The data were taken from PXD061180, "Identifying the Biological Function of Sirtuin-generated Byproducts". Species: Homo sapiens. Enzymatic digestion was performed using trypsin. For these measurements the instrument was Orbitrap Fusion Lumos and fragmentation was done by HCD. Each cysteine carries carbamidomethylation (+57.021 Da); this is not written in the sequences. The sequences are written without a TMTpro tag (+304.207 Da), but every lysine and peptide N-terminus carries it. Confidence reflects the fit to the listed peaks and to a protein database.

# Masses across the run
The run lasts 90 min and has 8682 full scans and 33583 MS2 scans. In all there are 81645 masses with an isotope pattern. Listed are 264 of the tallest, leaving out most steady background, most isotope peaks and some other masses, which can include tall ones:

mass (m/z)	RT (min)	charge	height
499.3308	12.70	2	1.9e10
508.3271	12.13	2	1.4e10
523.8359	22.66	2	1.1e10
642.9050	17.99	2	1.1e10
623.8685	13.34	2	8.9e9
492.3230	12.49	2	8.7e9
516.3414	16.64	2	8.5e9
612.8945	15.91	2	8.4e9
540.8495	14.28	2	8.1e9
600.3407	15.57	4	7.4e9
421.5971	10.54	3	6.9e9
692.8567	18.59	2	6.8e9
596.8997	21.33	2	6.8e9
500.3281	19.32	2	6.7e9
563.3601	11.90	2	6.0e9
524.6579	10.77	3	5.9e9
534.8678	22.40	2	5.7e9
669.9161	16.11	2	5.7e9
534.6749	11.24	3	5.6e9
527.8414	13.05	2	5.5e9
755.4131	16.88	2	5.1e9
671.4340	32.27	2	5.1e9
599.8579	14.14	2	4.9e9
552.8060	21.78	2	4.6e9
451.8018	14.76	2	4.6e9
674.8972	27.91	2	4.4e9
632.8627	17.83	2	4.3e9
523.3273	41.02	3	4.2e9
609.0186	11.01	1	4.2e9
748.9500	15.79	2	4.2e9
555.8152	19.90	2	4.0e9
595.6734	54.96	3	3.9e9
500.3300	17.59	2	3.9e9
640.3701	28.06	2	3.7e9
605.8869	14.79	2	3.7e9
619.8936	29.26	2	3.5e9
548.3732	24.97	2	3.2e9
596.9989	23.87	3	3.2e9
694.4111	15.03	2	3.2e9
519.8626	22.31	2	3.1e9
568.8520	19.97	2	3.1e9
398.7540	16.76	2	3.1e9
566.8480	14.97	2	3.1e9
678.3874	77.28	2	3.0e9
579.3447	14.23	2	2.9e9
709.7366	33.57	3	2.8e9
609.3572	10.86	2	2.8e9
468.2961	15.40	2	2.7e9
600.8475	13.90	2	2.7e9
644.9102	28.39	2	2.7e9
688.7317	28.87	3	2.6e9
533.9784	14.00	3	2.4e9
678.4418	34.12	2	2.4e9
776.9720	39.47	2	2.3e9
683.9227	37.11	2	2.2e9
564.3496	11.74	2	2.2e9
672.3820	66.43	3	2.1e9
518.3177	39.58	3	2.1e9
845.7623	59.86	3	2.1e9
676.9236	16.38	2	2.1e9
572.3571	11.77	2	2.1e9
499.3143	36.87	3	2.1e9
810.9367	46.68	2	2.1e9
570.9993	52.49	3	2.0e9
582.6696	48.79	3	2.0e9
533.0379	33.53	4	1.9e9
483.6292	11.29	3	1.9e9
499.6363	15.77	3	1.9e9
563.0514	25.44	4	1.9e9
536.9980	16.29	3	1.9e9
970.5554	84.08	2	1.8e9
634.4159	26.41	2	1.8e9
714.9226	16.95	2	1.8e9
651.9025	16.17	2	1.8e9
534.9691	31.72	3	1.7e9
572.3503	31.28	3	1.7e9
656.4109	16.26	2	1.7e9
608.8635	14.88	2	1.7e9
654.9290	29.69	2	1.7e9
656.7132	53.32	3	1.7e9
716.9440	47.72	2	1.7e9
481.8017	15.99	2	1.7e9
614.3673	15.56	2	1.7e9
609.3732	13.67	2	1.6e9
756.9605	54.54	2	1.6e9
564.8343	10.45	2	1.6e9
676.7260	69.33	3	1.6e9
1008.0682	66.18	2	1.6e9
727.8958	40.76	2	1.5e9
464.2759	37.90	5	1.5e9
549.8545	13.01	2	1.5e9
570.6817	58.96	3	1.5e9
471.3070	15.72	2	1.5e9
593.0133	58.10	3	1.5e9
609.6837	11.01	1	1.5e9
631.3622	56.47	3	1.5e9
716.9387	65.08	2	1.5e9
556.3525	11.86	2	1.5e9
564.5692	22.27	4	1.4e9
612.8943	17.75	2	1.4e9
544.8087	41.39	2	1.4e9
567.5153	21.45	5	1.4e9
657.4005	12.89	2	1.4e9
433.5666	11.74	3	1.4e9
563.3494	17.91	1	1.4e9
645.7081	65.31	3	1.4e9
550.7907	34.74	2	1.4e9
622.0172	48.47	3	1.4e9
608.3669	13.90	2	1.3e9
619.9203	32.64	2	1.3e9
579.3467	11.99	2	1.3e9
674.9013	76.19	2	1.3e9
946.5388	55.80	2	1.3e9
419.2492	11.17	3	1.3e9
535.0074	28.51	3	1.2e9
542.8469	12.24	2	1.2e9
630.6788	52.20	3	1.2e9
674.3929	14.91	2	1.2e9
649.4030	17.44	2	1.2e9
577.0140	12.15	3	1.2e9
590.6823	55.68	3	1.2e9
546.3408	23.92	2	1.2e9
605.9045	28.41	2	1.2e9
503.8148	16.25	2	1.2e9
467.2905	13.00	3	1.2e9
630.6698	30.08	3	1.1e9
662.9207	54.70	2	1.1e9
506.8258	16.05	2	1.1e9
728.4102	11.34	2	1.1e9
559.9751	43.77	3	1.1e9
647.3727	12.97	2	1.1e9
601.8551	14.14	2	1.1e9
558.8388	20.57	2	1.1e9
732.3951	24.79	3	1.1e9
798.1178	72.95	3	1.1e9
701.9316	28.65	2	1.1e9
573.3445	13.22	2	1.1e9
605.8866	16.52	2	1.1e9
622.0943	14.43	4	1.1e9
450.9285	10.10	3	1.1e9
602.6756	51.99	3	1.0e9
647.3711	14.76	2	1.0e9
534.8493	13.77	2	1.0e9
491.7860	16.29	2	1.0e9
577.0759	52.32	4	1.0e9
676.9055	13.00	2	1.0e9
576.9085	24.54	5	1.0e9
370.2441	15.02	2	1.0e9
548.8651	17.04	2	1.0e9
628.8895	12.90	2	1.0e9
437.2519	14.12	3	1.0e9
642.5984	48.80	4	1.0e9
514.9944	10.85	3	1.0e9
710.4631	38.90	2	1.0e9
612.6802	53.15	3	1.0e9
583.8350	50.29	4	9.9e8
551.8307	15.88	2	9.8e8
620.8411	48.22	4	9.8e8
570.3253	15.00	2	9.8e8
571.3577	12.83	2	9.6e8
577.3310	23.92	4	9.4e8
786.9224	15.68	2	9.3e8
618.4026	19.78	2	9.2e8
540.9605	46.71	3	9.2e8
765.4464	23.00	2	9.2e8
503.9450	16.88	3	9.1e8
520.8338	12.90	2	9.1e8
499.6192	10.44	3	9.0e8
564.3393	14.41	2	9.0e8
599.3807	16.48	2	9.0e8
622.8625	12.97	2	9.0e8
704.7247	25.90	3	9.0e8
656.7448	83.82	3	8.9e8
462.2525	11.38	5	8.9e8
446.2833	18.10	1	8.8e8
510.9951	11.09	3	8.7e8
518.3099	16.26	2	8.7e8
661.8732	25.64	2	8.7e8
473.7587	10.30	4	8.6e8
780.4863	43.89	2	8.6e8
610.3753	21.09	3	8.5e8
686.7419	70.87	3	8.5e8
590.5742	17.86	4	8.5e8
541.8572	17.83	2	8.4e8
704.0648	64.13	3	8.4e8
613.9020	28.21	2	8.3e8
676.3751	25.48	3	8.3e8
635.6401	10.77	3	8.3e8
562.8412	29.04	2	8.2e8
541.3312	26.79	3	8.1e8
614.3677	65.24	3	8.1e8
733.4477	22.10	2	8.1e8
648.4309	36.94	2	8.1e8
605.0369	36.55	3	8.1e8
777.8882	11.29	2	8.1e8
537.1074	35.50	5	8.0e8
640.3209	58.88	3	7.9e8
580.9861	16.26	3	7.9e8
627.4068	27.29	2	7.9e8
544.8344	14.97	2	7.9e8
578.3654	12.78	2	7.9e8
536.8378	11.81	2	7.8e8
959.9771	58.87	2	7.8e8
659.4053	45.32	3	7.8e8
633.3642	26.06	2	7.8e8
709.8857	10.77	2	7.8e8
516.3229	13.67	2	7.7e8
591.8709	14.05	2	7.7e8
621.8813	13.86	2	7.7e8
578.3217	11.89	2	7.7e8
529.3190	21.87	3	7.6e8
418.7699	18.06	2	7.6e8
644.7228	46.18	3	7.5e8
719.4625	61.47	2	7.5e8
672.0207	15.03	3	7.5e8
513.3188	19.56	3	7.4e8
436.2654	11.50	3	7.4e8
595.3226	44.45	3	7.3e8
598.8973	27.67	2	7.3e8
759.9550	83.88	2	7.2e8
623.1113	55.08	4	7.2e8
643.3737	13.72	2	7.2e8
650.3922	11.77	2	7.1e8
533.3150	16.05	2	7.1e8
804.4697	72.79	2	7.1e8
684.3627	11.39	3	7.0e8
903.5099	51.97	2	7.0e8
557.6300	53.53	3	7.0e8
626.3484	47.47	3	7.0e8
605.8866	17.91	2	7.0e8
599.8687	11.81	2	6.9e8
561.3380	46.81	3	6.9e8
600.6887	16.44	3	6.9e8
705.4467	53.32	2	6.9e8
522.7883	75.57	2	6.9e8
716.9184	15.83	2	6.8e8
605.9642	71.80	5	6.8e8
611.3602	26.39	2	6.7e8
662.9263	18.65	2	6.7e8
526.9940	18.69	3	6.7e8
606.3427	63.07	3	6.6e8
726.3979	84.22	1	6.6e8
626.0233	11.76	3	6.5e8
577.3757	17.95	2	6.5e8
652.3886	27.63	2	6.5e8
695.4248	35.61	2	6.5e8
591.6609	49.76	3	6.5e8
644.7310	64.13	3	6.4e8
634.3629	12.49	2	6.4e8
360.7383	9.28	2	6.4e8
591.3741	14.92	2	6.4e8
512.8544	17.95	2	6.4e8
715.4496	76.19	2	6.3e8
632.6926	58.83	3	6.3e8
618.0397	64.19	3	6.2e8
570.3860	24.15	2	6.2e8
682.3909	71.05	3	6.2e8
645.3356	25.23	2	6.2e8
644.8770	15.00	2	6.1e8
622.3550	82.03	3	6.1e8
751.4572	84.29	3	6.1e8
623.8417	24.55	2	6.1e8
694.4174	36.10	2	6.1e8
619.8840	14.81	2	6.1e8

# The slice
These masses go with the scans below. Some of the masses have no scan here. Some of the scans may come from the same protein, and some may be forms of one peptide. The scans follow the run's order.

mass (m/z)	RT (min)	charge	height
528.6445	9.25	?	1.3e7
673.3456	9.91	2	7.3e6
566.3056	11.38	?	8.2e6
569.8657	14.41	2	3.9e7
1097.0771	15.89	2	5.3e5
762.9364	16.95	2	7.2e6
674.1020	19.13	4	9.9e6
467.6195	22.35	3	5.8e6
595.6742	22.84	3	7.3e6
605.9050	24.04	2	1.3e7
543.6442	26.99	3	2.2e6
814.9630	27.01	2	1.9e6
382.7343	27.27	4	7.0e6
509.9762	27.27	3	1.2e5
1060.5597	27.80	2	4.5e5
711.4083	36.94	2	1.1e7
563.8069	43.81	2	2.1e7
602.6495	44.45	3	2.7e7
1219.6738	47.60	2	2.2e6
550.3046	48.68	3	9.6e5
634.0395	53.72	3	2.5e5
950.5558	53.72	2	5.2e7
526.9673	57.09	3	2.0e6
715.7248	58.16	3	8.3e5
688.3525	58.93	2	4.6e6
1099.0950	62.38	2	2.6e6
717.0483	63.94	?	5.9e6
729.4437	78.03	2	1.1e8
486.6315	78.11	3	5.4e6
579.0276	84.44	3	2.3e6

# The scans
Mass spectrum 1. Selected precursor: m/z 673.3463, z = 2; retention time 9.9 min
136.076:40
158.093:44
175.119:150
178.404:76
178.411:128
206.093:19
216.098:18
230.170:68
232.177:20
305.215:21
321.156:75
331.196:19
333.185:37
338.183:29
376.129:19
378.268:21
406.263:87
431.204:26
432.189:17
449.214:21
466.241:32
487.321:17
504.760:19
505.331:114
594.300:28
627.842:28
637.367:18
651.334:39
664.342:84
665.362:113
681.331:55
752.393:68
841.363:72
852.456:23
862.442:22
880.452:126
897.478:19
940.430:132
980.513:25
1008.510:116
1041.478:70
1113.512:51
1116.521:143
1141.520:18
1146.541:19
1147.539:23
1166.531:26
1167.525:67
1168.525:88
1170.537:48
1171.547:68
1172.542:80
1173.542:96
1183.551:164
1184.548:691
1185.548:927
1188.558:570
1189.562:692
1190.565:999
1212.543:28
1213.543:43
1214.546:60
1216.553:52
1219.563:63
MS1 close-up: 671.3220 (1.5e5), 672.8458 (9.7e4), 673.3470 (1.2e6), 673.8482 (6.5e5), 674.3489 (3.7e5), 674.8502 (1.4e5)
Peptide matches:
- TVCSQQYR, 0.99
Source protein: Inverted formin-2 (INF2, Q27J81)
Fragment annotation: [(175.119, "y1"), (338.183, "y2"), (466.241, "y3"), (594.300, "y4"), (681.331, "y5"), (841.363, "y6"), (940.430, "y7"), (406.263, "b1"), (505.331, "b2"), (665.362, "b3"), (752.393, "b4"), (880.452, "b5"), (1008.510, "b6"), (158.093, "y1-NH3"), (321.156, "y2-NH3"), (449.214, "y3-NH3"), (487.321, "b2-H2O"), (862.442, "b5-H2O"), (378.268, "a1"), (637.367, "a3"), (852.456, "a5"), (980.513, "a6"), (664.342, "precursor-H2O^2"), (376.129, "int(CSQ)"), (136.076, "Y immonium"), (305.215, "intact tag")]

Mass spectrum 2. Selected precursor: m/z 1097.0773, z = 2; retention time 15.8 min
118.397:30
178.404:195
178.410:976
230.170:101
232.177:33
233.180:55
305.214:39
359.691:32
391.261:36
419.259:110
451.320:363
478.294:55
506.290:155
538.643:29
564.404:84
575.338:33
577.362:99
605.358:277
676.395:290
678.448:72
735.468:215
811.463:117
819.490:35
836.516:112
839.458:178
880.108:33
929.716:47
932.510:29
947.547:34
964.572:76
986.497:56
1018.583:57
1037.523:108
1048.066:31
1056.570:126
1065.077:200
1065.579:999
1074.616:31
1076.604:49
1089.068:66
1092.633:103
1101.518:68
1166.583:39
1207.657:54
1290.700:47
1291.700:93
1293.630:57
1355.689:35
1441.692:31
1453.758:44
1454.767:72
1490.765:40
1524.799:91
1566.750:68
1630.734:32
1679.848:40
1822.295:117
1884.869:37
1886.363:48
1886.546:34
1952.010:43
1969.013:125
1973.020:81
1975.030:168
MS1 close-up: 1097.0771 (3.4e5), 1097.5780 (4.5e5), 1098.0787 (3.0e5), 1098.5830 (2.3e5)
Peptide matches:
- NSVAYM(ox)DQQTGNLK, 0.99
Source protein: Collagen alpha-1(I) chain (COL1A1, P02452)
Fragment annotation: [(451.320, "y1"), (564.404, "y2"), (678.448, "y3"), (735.468, "y4"), (836.516, "y5"), (964.572, "y6"), (1092.633, "y7"), (1207.657, "y8"), (419.259, "b1"), (506.290, "b2"), (605.358, "b3"), (676.395, "b4"), (839.458, "b5"), (986.497, "b6"), (1101.518, "b7"), (819.490, "y5-NH3"), (947.547, "y6-NH3"), (1074.616, "y7-H2O"), (1290.700, "y9-CH4SO"), (1453.758, "y10-CH4SO"), (1524.799, "y11-CH4SO"), (1037.523, "b7-CH4SO"), (1293.630, "b9-CH4SO"), (391.261, "a1"), (478.294, "a2"), (577.362, "a3"), (811.463, "a5"), (1065.077, "precursor-CH4SO^2"), (305.214, "intact tag"), (1454.767, "y10-CH4SO+i")]

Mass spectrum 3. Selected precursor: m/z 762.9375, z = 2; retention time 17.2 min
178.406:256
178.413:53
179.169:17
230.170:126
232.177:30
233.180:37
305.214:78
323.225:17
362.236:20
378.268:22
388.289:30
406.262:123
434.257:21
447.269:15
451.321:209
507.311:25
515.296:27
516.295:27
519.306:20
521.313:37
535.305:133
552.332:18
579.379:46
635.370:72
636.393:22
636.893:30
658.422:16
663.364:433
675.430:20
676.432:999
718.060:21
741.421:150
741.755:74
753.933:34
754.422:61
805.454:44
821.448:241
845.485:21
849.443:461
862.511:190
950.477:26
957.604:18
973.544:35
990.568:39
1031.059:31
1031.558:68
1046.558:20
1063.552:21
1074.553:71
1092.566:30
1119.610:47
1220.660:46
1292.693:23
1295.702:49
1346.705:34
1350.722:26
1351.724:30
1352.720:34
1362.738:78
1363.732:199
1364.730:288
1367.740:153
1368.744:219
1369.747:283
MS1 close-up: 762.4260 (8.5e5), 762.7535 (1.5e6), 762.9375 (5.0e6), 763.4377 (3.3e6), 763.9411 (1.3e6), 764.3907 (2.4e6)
Peptide matches:
- TEQWPQK, 0.99
Source protein: Mediator of RNA polymerase II transcription subunit 25 (MED25, Q71SY5)
Fragment annotation: [(451.321, "y1"), (579.379, "y2"), (676.432, "y3"), (862.511, "y4"), (990.568, "y5"), (1119.610, "y6"), (406.262, "b1"), (535.305, "b2"), (663.364, "b3"), (849.443, "b4"), (1074.553, "b6"), (658.422, "y3-H2O"), (845.485, "y4-NH3"), (973.544, "y5-NH3"), (378.268, "a1"), (507.311, "a2"), (635.370, "a3"), (821.448, "a4"), (1046.558, "a6"), (753.933, "precursor-H2O^2"), (754.422, "precursor-NH3^2"), (305.214, "intact tag")]

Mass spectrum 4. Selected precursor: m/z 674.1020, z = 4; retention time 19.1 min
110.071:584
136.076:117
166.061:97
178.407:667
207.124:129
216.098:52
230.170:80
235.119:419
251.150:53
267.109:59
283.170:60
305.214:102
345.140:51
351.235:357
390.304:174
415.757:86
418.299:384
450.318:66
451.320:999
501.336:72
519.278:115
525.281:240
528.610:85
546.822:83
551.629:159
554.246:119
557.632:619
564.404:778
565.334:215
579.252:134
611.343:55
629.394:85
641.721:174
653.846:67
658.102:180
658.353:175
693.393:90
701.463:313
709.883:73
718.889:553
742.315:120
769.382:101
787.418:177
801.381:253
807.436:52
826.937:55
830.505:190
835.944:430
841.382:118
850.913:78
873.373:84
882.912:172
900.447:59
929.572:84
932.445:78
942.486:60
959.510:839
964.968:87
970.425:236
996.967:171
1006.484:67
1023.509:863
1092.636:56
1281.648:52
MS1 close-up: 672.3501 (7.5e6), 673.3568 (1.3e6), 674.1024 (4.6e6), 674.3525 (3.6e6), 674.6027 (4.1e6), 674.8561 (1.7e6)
Peptide matches:
- IM(ox)QNTDPHSQEYVEHLK, 0.99
Source protein: Eukaryotic translation initiation factor 3 subunit C-like protein (EIF3CL, B5ME19) (or a close relative)
Fragment annotation: [(451.320, "y1"), (564.404, "y2"), (701.463, "y3"), (351.235, "y3^2"), (830.505, "y4"), (415.757, "y4^2"), (929.572, "y5"), (1092.636, "y6"), (546.822, "y6^2"), (611.343, "y7^2"), (718.889, "y9^2"), (787.418, "y10^2"), (525.281, "y10^3"), (835.944, "y11^2"), (557.632, "y11^3"), (418.299, "b1"), (565.334, "b2"), (693.393, "b3"), (807.436, "b4"), (1023.509, "b6"), (801.381, "b11^2"), (882.912, "b12^2"), (932.445, "b13^2"), (996.967, "b14^2"), (709.883, "y9-H2O^2"), (826.937, "y11-H2O^2"), (501.336, "b2-CH4SO"), (629.394, "b3-CH4SO"), (959.510, "b6-CH4SO"), (1006.484, "b6-NH3"), (390.304, "a1"), (658.102, "precursor-CH4SO^4"), (207.124, "int(PH-CO)"), (216.098, "int(NT)"), (235.119, "int(PH)"), (251.150, "int(HL)"), (267.109, "int(EH)"), (345.140, "int(SQE)"), (579.252, "int(PHSQE)"), (742.315, "int(PHSQEY)"), (110.071, "H immonium"), (136.076, "Y immonium"), (305.214, "intact tag"), (658.353, "precursor-CH4SO^4+i")]

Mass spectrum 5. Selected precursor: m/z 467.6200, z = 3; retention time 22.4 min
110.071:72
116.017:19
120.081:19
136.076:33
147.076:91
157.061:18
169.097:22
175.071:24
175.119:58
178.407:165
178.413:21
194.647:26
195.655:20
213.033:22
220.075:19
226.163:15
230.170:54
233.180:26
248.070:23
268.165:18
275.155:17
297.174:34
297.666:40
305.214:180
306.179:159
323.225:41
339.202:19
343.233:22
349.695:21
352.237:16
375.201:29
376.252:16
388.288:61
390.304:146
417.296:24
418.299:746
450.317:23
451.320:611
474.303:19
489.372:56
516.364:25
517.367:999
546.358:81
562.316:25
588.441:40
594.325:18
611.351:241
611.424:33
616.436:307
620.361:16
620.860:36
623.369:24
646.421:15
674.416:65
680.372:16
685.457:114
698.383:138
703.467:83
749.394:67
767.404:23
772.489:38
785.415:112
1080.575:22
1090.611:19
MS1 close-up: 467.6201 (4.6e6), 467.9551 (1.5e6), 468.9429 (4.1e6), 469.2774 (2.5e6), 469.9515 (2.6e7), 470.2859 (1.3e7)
Peptide matches:
- IVVSSCK, 0.99
Source protein: Protein NEDD1 (NEDD1, Q8NHV4)
Fragment annotation: [(451.320, "y1"), (226.163, "y1^2"), (611.351, "y2"), (306.179, "y2^2"), (698.383, "y3"), (349.695, "y3^2"), (785.415, "y4"), (418.299, "b1"), (517.367, "b2"), (616.436, "b3"), (703.467, "b4"), (594.325, "y2-NH3"), (297.666, "y2-NH3^2"), (680.372, "y3-H2O"), (767.404, "y4-H2O"), (685.457, "b4-H2O"), (772.489, "b5-H2O"), (390.304, "a1"), (489.372, "a2"), (588.441, "a3"), (147.076, "int(SS-CO)"), (157.061, "int(SS-H2O)"), (175.071, "int(SS)"), (220.075, "int(SC-CO)"), (248.070, "int(SC)"), (305.214, "intact tag")]

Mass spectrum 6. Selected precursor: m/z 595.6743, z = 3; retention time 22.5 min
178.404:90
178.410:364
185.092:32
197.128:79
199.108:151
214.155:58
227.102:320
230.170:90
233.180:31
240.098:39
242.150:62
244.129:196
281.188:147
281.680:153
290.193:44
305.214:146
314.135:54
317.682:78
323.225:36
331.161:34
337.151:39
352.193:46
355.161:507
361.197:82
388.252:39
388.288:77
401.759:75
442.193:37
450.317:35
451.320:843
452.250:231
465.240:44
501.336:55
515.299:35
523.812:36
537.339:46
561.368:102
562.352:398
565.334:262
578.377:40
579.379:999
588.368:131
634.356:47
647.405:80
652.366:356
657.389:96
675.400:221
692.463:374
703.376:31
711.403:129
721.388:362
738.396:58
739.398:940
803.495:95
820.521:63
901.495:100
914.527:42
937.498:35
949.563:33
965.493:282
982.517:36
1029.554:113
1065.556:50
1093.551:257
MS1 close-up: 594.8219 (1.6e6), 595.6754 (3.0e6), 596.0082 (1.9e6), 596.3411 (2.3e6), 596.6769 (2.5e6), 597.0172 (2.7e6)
Peptide matches:
- M(ox)LSSPEQIQK, 0.99
Source protein: Exportin-2 (CSE1L, P55060)
Fragment annotation: [(451.320, "y1"), (579.379, "y2"), (290.193, "y2^2"), (692.463, "y3"), (820.521, "y4"), (949.563, "y5"), (523.812, "y6^2"), (452.250, "b1"), (565.334, "b2"), (652.366, "b3"), (739.398, "b4"), (965.493, "b6"), (1093.551, "b7"), (561.368, "y2-H2O"), (562.352, "y2-NH3"), (281.680, "y2-NH3^2"), (803.495, "y4-NH3"), (515.299, "y6-NH3^2"), (501.336, "b2-CH4SO"), (588.368, "b3-CH4SO"), (634.356, "b3-H2O"), (675.400, "b4-CH4SO"), (721.388, "b4-H2O"), (901.495, "b6-CH4SO"), (1029.554, "b7-CH4SO"), (537.339, "a2"), (711.403, "a4"), (937.498, "a6"), (1065.556, "a7"), (185.092, "int(SP)"), (199.108, "int(PE-CO)"), (214.155, "int(QI-CO)"), (227.102, "int(PE)"), (242.150, "int(QI)"), (314.135, "int(SPE)"), (337.151, "int(PEQ-H2O)"), (355.161, "int(PEQ)"), (442.193, "int(SPEQ)"), (305.214, "intact tag")]

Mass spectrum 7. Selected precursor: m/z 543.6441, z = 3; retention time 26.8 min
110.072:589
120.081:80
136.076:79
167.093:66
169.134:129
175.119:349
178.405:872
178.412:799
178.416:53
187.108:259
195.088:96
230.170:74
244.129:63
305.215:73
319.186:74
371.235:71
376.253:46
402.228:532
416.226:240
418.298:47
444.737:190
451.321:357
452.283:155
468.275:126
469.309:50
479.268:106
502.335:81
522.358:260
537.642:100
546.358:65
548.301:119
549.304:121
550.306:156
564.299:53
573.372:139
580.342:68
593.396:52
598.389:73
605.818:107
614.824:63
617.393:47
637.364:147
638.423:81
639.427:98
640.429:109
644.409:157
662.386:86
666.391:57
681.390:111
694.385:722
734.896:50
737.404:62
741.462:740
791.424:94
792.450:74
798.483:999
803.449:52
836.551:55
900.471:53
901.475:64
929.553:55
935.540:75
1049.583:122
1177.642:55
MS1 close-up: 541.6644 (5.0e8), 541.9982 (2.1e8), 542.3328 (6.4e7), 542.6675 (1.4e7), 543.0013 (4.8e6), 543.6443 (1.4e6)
Peptide matches:
- FQGGHGPAATLLR, 0.99
Source protein: Receptor-interacting serine/threonine-protein kinase 4 (RIPK4, P57078)
Fragment annotation: [(175.119, "y1"), (502.335, "y4"), (573.372, "y5"), (644.409, "y6"), (741.462, "y7"), (371.235, "y7^2"), (798.483, "y8"), (935.540, "y9"), (468.275, "y9^2"), (1049.583, "y11"), (1177.642, "y12"), (452.283, "b1"), (580.342, "b2"), (637.364, "b3"), (694.385, "b4"), (416.226, "b5^2"), (444.737, "b6^2"), (564.299, "b9^2"), (614.824, "b10^2"), (605.818, "b10-H2O^2"), (666.391, "a4"), (537.642, "precursor-H2O^3"), (167.093, "int(GH-CO)"), (195.088, "int(GH)"), (244.129, "int(AAT)"), (110.072, "H immonium"), (120.081, "F immonium"), (305.215, "intact tag")]

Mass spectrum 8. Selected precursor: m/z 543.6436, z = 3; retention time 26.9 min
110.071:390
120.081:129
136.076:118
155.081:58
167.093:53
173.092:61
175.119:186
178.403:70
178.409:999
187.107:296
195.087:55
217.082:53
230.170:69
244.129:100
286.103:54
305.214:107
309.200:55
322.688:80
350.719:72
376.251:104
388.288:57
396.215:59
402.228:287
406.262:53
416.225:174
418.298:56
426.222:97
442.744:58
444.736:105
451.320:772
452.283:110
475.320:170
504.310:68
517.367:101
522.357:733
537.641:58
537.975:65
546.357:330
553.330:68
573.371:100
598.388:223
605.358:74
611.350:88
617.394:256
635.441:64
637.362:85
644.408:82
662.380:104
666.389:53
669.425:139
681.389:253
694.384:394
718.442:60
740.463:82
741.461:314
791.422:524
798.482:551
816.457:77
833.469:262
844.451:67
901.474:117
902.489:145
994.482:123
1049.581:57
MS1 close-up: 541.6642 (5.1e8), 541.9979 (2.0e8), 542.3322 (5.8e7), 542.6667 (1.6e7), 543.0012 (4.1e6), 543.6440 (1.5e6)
The same precursor as scan 7 and at about the same time. Shared peaks include that scan's b5^2, b6^2, y1, y5, y6, y7, y8 and y11.
Peptide matches:
- FQGGHGPAATLLR, 0.99
Source protein: Receptor-interacting serine/threonine-protein kinase 4 (RIPK4, P57078)
Fragment annotation: [(175.119, "y1"), (573.371, "y5"), (644.408, "y6"), (741.461, "y7"), (798.482, "y8"), (1049.581, "y11"), (452.283, "b1"), (637.362, "b3"), (694.384, "b4"), (416.225, "b5^2"), (444.736, "b6^2"), (666.389, "a4"), (537.641, "precursor-H2O^3"), (244.129, "int(AAT)"), (110.071, "H immonium"), (120.081, "F immonium"), (305.214, "intact tag"), (537.975, "precursor-H2O^3+i")]

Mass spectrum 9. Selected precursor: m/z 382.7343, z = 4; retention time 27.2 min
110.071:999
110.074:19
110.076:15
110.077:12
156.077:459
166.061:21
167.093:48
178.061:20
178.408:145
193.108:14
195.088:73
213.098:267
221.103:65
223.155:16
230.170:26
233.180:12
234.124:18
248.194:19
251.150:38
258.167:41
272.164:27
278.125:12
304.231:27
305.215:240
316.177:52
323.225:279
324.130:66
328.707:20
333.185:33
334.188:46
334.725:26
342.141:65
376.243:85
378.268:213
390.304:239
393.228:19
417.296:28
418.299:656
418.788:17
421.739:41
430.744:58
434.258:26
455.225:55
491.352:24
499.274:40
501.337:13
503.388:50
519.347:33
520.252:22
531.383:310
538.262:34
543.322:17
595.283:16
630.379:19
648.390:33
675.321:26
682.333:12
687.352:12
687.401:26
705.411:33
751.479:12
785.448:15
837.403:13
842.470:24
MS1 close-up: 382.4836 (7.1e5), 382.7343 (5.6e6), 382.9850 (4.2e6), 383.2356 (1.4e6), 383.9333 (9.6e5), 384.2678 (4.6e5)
Peptide matches:
- ILHT(-h2o)YYK, 0.85
Source protein: Eukaryotic translation initiation factor 3 subunit C-like protein (EIF3CL, B5ME19) (or a close relative)
Fragment annotation: [(430.744, "y4^2"), (499.274, "y5^2"), (333.185, "y5^3"), (418.299, "b1"), (531.383, "b2"), (334.725, "b3^2"), (751.479, "b4"), (376.243, "b4^2"), (842.470, "y4-H2O"), (421.739, "y4-H2O^2"), (390.304, "a1"), (503.388, "a2"), (193.108, "int(HT(-h2o)-CO)"), (221.103, "int(HT(-h2o))"), (223.155, "int(LH-CO)"), (251.150, "int(LH)"), (316.177, "int(LHT(-h2o)-H2O)"), (334.188, "int(LHT(-h2o))"), (110.071, "H immonium"), (305.215, "intact tag")]

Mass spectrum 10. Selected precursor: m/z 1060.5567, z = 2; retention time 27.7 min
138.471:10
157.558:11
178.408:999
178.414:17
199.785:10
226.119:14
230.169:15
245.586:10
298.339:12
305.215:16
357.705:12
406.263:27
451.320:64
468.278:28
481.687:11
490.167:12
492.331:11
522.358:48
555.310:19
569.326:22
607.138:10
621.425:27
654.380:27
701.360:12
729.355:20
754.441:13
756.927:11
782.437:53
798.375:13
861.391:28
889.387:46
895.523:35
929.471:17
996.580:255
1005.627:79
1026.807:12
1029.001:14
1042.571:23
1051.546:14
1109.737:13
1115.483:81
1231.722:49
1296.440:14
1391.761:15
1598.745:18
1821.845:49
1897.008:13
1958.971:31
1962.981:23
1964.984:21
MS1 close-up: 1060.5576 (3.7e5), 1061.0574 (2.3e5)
Peptide matches:
- TYCCPEPSTVVAK, 0.99
Source protein: Ribonuclease P protein subunit p40 (RPP40, O75818)
Fragment annotation: [(451.320, "y1"), (522.358, "y2"), (621.425, "y3"), (1005.627, "y7"), (1231.722, "y9"), (1391.761, "y10"), (406.263, "b1"), (569.326, "b2"), (729.355, "b3"), (889.387, "b4"), (1115.483, "b6"), (1598.745, "b11"), (701.360, "a3"), (861.391, "a4"), (1051.546, "precursor-H2O^2"), (555.310, "int(PSTVVA)"), (305.215, "intact tag")]

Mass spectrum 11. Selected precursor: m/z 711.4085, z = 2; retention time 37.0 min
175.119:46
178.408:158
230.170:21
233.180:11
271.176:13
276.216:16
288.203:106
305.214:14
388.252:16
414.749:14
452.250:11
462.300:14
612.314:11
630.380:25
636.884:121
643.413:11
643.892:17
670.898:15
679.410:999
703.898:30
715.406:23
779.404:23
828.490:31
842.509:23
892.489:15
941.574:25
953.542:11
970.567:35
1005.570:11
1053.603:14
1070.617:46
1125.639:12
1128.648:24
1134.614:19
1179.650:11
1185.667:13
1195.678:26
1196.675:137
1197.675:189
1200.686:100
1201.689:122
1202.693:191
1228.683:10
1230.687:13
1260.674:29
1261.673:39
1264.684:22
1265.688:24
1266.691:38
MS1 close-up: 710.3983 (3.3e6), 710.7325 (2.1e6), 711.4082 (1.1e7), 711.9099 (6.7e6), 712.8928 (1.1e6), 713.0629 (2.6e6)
Peptide matches:
- M(ox)QAQLLELR, 0.90
Source protein: GRIP1-associated protein 1 (GRIPAP1, Q4V328)
Fragment annotation: [(175.119, "y1"), (288.203, "y2"), (643.413, "y5"), (842.509, "y7"), (970.567, "y8"), (452.250, "b1"), (779.404, "b4"), (892.489, "b5"), (1005.570, "b6"), (1134.614, "b7"), (271.176, "y2-NH3"), (953.542, "y8-NH3"), (715.406, "b4-CH4SO"), (828.490, "b5-CH4SO"), (941.574, "b6-CH4SO"), (1070.617, "b7-CH4SO"), (679.410, "precursor-CH4SO^2"), (305.214, "intact tag")]

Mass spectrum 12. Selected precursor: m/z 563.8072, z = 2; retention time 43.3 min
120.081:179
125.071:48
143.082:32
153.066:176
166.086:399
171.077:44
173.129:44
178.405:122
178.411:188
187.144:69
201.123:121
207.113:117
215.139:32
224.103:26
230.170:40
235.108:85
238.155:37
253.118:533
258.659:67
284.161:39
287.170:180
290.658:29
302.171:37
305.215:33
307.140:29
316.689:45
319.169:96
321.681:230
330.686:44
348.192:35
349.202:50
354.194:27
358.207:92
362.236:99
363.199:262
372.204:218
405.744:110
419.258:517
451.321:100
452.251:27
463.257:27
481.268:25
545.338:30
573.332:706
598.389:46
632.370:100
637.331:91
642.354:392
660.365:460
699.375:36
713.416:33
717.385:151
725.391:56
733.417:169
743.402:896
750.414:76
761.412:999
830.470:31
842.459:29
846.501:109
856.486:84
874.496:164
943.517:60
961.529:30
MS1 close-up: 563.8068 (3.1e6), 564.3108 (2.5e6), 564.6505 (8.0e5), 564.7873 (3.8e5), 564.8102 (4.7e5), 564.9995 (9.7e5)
Peptide matches:
- GGPGSTLSF, 0.99
Source protein: Telomerase RNA component interacting RNase (TRIR, Q9BQ61)
Fragment annotation: [(166.086, "y1"), (253.118, "y2"), (362.236, "b1"), (419.258, "b2"), (573.332, "b4"), (660.365, "b5"), (761.412, "b6"), (874.496, "b7"), (961.529, "b8"), (235.108, "y2-H2O"), (348.192, "y3-H2O"), (642.354, "b5-H2O"), (743.402, "b6-H2O"), (856.486, "b7-H2O"), (943.517, "b8-H2O"), (545.338, "a4"), (632.370, "a5"), (733.417, "a6"), (846.501, "a7"), (173.129, "int(LS-CO)"), (187.144, "int(TL-CO)"), (201.123, "int(LS)"), (215.139, "int(TL)"), (284.161, "int(STL-H2O)"), (302.171, "int(STL)"), (120.081, "F immonium"), (305.215, "intact tag")]

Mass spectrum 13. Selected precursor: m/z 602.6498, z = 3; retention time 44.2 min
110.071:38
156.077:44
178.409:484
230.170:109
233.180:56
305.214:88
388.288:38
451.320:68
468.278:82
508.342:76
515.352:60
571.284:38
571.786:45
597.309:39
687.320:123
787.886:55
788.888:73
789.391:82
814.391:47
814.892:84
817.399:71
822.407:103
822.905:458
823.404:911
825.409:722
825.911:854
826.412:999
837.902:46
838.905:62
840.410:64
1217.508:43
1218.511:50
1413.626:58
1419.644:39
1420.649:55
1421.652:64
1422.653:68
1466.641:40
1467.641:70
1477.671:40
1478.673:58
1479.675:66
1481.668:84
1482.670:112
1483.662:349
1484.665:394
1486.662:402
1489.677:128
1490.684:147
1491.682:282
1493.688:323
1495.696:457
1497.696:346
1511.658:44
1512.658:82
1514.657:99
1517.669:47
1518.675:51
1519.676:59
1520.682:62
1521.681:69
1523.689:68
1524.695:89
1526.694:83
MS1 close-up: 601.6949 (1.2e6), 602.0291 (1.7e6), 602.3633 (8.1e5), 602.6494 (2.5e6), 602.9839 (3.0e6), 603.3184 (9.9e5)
Peptide matches: none found

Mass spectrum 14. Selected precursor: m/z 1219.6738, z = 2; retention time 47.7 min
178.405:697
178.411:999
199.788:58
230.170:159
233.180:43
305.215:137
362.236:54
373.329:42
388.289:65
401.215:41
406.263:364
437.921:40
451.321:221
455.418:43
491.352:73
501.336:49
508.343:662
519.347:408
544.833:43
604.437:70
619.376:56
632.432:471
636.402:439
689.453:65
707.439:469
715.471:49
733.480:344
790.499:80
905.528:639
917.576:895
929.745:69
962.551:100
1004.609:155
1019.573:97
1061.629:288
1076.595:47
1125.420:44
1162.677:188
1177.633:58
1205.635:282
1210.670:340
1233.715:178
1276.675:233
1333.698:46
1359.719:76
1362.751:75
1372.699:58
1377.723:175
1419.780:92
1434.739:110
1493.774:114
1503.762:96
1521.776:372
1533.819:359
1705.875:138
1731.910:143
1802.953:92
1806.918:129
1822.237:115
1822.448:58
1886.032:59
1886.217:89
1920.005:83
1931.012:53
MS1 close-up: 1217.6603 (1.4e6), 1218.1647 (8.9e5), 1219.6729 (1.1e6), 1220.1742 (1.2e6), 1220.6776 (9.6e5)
Peptide matches:
- TLLTGDGGGEATGSPLAQGK, 0.99
Source protein: Myosin phosphatase Rho-interacting protein (MPRIP, Q6WCQ1)
Fragment annotation: [(451.321, "y1"), (508.343, "y2"), (636.402, "y3"), (707.439, "y4"), (917.576, "y6"), (1004.609, "y7"), (1061.629, "y8"), (1162.677, "y9"), (1233.715, "y10"), (1362.751, "y11"), (1419.780, "y12"), (1533.819, "y14"), (1705.875, "y16"), (1806.918, "y17"), (1920.005, "y18"), (406.263, "b1"), (519.347, "b2"), (632.432, "b3"), (733.480, "b4"), (790.499, "b5"), (905.528, "b6"), (962.551, "b7"), (1019.573, "b8"), (1076.595, "b9"), (1205.635, "b10"), (1276.675, "b11"), (1377.723, "b12"), (1434.739, "b13"), (1521.776, "b14"), (1731.910, "b16"), (1802.953, "b17"), (1931.012, "b18"), (619.376, "y3-NH3"), (501.336, "b2-H2O"), (715.471, "b4-H2O"), (1359.719, "b12-H2O"), (1503.762, "b14-H2O"), (491.352, "a2"), (604.437, "a3"), (1177.633, "a10"), (1493.774, "a14"), (1210.670, "precursor-H2O^2"), (305.215, "intact tag")]

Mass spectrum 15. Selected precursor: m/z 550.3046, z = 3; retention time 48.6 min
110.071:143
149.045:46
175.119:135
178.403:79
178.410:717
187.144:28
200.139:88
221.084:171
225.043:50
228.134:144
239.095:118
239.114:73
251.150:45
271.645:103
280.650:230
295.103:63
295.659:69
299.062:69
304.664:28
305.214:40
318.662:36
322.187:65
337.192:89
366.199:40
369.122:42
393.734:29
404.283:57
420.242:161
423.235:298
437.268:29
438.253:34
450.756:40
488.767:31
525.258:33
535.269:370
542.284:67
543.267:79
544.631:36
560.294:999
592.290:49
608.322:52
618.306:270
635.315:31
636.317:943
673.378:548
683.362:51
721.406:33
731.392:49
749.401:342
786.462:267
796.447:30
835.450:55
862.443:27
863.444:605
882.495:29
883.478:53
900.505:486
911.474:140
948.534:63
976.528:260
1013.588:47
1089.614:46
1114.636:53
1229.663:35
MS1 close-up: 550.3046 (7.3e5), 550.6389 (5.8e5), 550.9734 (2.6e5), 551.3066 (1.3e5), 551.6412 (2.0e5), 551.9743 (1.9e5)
Peptide matches:
- DN(deam)TINLIHTFR, 0.99
Source protein: Actin-related protein 2/3 complex subunit 2 (ARPC2, O15144)
Fragment annotation: [(175.119, "y1"), (322.187, "y2"), (423.235, "y3"), (560.294, "y4"), (280.650, "y4^2"), (673.378, "y5"), (337.192, "y5^2"), (786.462, "y6"), (393.734, "y6^2"), (900.505, "y7"), (450.756, "y7^2"), (1013.588, "y8"), (1114.636, "y9"), (1229.663, "y10"), (420.242, "b1"), (535.269, "b2"), (636.317, "b3"), (749.401, "b4"), (863.444, "b5"), (976.528, "b6"), (1089.614, "b7"), (542.284, "y4-H2O"), (543.267, "y4-NH3"), (271.645, "y4-H2O^2"), (882.495, "y7-H2O"), (883.478, "y7-NH3"), (618.306, "b3-H2O"), (731.392, "b4-H2O"), (608.322, "a3"), (721.406, "a4"), (835.450, "a5"), (948.534, "a6"), (544.631, "precursor-NH3^3"), (200.139, "int(IN-CO)"), (228.134, "int(IN)"), (239.114, "int(HT)"), (251.150, "int(IH)"), (110.071, "H immonium"), (305.214, "intact tag")]

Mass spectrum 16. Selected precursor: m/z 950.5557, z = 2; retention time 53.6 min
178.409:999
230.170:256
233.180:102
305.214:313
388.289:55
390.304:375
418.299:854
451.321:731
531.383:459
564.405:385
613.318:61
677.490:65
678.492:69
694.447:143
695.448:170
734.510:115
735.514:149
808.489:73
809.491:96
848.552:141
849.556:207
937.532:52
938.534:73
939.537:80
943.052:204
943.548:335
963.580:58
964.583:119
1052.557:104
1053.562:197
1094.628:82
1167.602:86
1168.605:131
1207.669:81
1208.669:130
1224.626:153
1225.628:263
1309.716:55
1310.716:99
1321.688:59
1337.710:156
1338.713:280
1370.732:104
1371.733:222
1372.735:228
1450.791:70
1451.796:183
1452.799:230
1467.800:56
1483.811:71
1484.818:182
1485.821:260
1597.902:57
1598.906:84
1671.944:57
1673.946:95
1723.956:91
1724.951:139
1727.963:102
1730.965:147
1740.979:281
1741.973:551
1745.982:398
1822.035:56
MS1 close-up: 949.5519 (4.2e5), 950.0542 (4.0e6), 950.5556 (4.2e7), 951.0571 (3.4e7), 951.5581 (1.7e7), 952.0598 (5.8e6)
Peptide matches:
- IIYNEDNGIIK, 0.99
Source protein: Large ribosomal subunit protein uL4 (RPL4, P36578)
Fragment annotation: [(451.321, "y1"), (564.405, "y2"), (677.490, "y3"), (734.510, "y4"), (848.552, "y5"), (963.580, "y6"), (418.299, "b1"), (531.383, "b2"), (694.447, "b3"), (808.489, "b4"), (937.532, "b5"), (1052.557, "b6"), (390.304, "a1"), (305.214, "intact tag")]

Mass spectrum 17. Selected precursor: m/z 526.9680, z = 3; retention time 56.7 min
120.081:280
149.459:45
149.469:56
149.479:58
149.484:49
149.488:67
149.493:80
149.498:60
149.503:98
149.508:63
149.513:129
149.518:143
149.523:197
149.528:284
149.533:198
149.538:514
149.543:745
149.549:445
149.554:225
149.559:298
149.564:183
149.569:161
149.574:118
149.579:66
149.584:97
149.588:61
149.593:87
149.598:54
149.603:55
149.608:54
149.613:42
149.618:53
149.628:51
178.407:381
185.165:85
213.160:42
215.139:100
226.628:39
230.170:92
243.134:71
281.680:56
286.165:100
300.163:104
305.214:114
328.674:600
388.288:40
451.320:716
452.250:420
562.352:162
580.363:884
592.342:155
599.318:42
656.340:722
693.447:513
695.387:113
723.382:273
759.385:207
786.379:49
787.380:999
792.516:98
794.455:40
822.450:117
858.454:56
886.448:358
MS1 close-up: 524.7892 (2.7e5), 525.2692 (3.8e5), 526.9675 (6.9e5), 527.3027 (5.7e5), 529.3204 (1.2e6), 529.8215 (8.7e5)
Peptide matches:
- M(ox)FGMVLEK, 0.99
Source protein: Exportin-2 (CSE1L, P55060)
Fragment annotation: [(451.320, "y1"), (580.363, "y2"), (693.447, "y3"), (792.516, "y4"), (452.250, "b1"), (599.318, "b2"), (656.340, "b3"), (787.380, "b4"), (886.448, "b5"), (562.352, "y2-H2O"), (281.680, "y2-H2O^2"), (592.342, "b3-CH4SO"), (723.382, "b4-CH4SO"), (822.450, "b5-CH4SO"), (759.385, "a4"), (858.454, "a5"), (185.165, "int(VL-CO)"), (213.160, "int(VL)"), (215.139, "int(LE-CO)"), (243.134, "int(LE)"), (120.081, "F immonium"), (305.214, "intact tag")]

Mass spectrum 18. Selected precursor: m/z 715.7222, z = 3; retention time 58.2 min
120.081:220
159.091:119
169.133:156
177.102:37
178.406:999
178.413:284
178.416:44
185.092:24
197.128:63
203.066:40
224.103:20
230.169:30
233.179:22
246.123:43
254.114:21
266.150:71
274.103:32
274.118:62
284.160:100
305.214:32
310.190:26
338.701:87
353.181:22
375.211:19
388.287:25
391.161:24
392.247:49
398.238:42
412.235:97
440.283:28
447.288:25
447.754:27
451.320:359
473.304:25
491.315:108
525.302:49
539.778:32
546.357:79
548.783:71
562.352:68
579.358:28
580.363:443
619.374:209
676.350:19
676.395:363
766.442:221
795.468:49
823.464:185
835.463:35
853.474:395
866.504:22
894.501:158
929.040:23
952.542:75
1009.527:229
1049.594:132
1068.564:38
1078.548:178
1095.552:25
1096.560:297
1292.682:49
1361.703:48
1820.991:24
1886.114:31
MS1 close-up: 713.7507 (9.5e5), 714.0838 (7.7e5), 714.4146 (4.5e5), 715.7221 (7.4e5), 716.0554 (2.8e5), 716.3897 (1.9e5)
Peptide matches:
- SVQGFADSPVSWEK, 0.99
Source protein: Ribonuclease P protein subunit p40 (RPP40, O75818)
Fragment annotation: [(451.320, "y1"), (580.363, "y2"), (766.442, "y3"), (853.474, "y4"), (952.542, "y5"), (1049.594, "y6"), (525.302, "y6^2"), (392.247, "b1"), (491.315, "b2"), (619.374, "b3"), (676.395, "b4"), (823.464, "b5"), (894.501, "b6"), (1009.527, "b7"), (1096.560, "b8"), (1292.682, "b10"), (562.352, "y2-H2O"), (375.211, "y3-NH3^2"), (835.463, "y4-H2O"), (473.304, "b2-H2O"), (1078.548, "b8-H2O"), (1361.703, "b11-H2O"), (795.468, "a5"), (866.504, "a6"), (1068.564, "a8"), (169.133, "int(PV-CO)"), (185.092, "int(SP)"), (197.128, "int(PV)"), (203.066, "int(DS)"), (246.123, "int(SW-CO)"), (266.150, "int(SPV-H2O)"), (274.103, "int(ADS)"), (274.118, "int(SW)"), (284.160, "int(SPV)"), (391.161, "int(GFAD)"), (120.081, "F immonium"), (159.091, "W immonium"), (305.214, "intact tag")]

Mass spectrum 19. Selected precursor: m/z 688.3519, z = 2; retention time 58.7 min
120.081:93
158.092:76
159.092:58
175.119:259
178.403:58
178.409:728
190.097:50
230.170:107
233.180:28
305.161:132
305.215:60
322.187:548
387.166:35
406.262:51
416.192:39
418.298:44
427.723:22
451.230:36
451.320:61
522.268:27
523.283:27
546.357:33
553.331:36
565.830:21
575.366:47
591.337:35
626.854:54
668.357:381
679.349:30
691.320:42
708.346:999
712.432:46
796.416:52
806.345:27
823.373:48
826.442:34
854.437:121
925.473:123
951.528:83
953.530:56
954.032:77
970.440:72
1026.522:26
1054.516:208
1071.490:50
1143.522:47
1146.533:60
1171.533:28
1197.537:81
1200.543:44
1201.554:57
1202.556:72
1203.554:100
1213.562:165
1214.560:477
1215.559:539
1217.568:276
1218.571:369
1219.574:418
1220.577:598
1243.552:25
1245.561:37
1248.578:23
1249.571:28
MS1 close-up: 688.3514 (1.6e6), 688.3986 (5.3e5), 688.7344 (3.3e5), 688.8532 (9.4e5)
Peptide matches:
- TFDWAEFR, 0.99
Source protein: Myosin phosphatase Rho-interacting protein (MPRIP, Q6WCQ1)
Fragment annotation: [(175.119, "y1"), (322.187, "y2"), (451.230, "y3"), (522.268, "y4"), (708.346, "y5"), (823.373, "y6"), (970.440, "y7"), (406.262, "b1"), (553.331, "b2"), (668.357, "b3"), (854.437, "b4"), (925.473, "b5"), (1054.516, "b6"), (158.092, "y1-NH3"), (305.161, "y2-NH3"), (691.320, "y5-NH3"), (806.345, "y6-NH3"), (826.442, "a4"), (1026.522, "a6"), (679.349, "precursor-H2O^2"), (387.166, "int(WAE)"), (120.081, "F immonium"), (159.092, "W immonium"), (305.215, "intact tag")]

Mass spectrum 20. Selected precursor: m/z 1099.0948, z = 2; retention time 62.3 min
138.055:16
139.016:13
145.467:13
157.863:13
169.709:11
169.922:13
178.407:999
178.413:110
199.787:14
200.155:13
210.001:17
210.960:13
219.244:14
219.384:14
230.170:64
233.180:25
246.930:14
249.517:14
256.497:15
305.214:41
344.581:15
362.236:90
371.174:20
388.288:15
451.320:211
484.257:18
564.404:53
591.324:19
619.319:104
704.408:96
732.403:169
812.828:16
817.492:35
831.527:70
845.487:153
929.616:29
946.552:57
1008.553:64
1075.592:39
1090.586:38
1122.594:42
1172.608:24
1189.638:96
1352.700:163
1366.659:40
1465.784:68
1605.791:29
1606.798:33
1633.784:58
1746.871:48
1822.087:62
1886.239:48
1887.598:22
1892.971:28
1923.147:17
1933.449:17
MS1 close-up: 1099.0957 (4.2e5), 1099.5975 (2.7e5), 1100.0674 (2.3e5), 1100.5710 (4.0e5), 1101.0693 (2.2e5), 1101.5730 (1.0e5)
Peptide matches:
- GPCIIYNEDN(-nh3)GIIK, 0.70
Source protein: Large ribosomal subunit protein uL4 (RPL4, P36578), if the peptide is right
Fragment annotation: [(451.320, "y1"), (564.404, "y2"), (831.527, "y5"), (946.552, "y6"), (1075.592, "y7"), (1189.638, "y8"), (1352.700, "y9"), (1465.784, "y10"), (362.236, "b1"), (619.319, "b3"), (732.403, "b4"), (845.487, "b5"), (1008.553, "b6"), (1122.594, "b7"), (1366.659, "b9"), (1633.784, "b12"), (1746.871, "b13"), (1172.608, "y8-NH3"), (591.324, "a3"), (704.408, "a4"), (817.492, "a5"), (1605.791, "a12"), (1090.586, "precursor-NH3^2"), (371.174, "int(PCI)"), (484.257, "int(PCII)"), (305.214, "intact tag"), (1606.798, "a12+i")]

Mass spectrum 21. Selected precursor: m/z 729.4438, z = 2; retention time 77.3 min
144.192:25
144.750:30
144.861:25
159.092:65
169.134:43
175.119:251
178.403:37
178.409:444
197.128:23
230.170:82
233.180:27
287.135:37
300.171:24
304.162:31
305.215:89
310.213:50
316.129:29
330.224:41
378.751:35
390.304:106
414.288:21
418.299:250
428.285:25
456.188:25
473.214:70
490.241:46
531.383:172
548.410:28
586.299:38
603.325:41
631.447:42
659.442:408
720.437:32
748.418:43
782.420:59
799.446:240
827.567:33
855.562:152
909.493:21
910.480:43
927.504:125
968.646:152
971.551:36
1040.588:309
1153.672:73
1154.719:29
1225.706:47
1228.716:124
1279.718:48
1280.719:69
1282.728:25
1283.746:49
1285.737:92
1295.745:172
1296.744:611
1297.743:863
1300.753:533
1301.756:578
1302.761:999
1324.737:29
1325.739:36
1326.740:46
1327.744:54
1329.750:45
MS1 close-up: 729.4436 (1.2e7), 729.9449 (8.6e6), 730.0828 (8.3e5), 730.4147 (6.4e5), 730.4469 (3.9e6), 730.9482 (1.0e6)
Peptide matches:
- LLQPVLWER, 0.99
Source protein: Exportin-2 (CSE1L, P55060)
Fragment annotation: [(175.119, "y1"), (304.162, "y2"), (490.241, "y3"), (603.325, "y4"), (799.446, "y6"), (927.504, "y7"), (1040.588, "y8"), (418.299, "b1"), (531.383, "b2"), (659.442, "b3"), (855.562, "b5"), (968.646, "b6"), (1154.719, "b7"), (287.135, "y2-NH3"), (473.214, "y3-NH3"), (586.299, "y4-NH3"), (782.420, "y6-NH3"), (909.493, "y7-H2O"), (910.480, "y7-NH3"), (390.304, "a1"), (631.447, "a3"), (827.567, "a5"), (720.437, "precursor-H2O^2"), (310.213, "int(PVL)"), (159.092, "W immonium"), (305.215, "intact tag")]

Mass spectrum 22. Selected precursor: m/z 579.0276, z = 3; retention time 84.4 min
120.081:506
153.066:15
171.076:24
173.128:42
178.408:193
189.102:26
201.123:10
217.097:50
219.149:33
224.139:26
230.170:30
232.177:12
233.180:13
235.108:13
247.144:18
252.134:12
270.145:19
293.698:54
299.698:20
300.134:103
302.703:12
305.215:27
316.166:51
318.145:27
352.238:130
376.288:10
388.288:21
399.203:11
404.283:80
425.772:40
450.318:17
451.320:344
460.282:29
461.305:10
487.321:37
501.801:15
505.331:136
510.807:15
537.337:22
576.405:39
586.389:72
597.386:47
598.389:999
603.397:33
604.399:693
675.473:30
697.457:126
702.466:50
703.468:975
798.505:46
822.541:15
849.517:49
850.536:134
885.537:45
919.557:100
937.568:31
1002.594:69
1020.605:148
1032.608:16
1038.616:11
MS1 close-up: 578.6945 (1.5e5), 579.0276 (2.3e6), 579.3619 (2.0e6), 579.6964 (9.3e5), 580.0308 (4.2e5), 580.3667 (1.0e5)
Peptide matches:
- VTVVFSTVFK, 0.99
Source protein: Actin-related protein 2/3 complex subunit 2 (ARPC2, O15144)
Fragment annotation: [(451.320, "y1"), (598.389, "y2"), (299.698, "y2^2"), (697.457, "y3"), (798.505, "y4"), (885.537, "y5"), (1032.608, "y6"), (404.283, "b1"), (505.331, "b2"), (604.399, "b3"), (703.468, "b4"), (850.536, "b5"), (937.568, "b6"), (1038.616, "b7"), (487.321, "b2-H2O"), (586.389, "b3-H2O"), (919.557, "b6-H2O"), (1020.605, "b7-H2O"), (376.288, "a1"), (576.405, "a3"), (675.473, "a4"), (822.541, "a5"), (173.128, "int(TV-CO)"), (201.123, "int(TV)"), (217.097, "int(FS-H2O)"), (219.149, "int(VF-CO)"), (235.108, "int(FS)"), (247.144, "int(VF)"), (120.081, "F immonium"), (305.215, "intact tag")]

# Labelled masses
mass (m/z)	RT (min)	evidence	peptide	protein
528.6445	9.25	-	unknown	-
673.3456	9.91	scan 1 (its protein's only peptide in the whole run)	TVCSQQYR	INF2 (rests on one peptide)
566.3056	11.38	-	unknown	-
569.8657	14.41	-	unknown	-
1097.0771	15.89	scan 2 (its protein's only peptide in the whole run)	NSVAYM(ox)DQQTGNLK	COL1A1 (rests on one peptide)
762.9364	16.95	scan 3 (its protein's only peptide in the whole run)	TEQWPQK	MED25 (rests on one peptide)
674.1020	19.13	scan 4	IM(ox)QNTDPHSQEYVEHLK	EIF3CL (or a close relative)
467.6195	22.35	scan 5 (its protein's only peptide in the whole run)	IVVSSCK	NEDD1 (rests on one peptide)
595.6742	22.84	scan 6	M(ox)LSSPEQIQK	CSE1L
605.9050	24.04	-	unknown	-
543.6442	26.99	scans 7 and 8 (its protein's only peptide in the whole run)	FQGGHGPAATLLR	RIPK4 (rests on one peptide)
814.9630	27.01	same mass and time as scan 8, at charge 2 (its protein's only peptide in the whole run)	FQGGHGPAATLLR	RIPK4 (rests on one peptide)
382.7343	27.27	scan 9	ILHT(-h2o)YYK	EIF3CL (or a close relative)
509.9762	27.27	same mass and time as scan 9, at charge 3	ILHT(-h2o)YYK	EIF3CL (or a close relative)
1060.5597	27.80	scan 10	TYCCPEPSTVVAK	RPP40
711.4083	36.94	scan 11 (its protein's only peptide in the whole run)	M(ox)QAQLLELR	GRIPAP1 (rests on one peptide)
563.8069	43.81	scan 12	GGPGSTLSF	TRIR
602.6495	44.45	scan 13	unknown	-
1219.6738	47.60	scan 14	TLLTGDGGGEATGSPLAQGK	MPRIP
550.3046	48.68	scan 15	DN(deam)TINLIHTFR	ARPC2
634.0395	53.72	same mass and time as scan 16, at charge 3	IIYNEDNGIIK	RPL4
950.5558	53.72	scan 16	IIYNEDNGIIK	RPL4
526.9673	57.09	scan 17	M(ox)FGMVLEK	CSE1L
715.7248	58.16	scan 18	SVQGFADSPVSWEK	RPP40
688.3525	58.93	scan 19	TFDWAEFR	MPRIP
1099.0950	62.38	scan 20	GPCIIYNEDN(-nh3)GIIK (uncertain)	RPL4, if the peptide is right
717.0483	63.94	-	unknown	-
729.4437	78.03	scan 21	LLQPVLWER	CSE1L
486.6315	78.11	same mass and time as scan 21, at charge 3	LLQPVLWER	CSE1L
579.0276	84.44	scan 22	VTVVFSTVFK	ARPC2

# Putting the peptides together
- Scans 4 and 9: 2 peptides of Eukaryotic translation initiation factor 3 subunit C-like protein (EIF3CL, B5ME19). These scans cover residues 459-475 and 508-514 of its 914 residues. Each could also come from a close relative.
- Scans 6, 17 and 21: 3 peptides of Exportin-2 (CSE1L, P55060). These scans cover residues 100-109, 689-697 and 817-824 of its 971 residues.
- Scans 10 and 18: 2 peptides of Ribonuclease P protein subunit p40 (RPP40, O75818). These scans cover residues 263-275 and 313-326 of its 363 residues.
- Scans 14 and 19: 2 peptides of Myosin phosphatase Rho-interacting protein (MPRIP, Q6WCQ1). These scans cover residues 542-549 and 878-897 of its 1025 residues.
- Scans 15 and 22: 2 peptides of Actin-related protein 2/3 complex subunit 2 (ARPC2, O15144). These scans cover residues 161-170 and 238-248 of its 300 residues.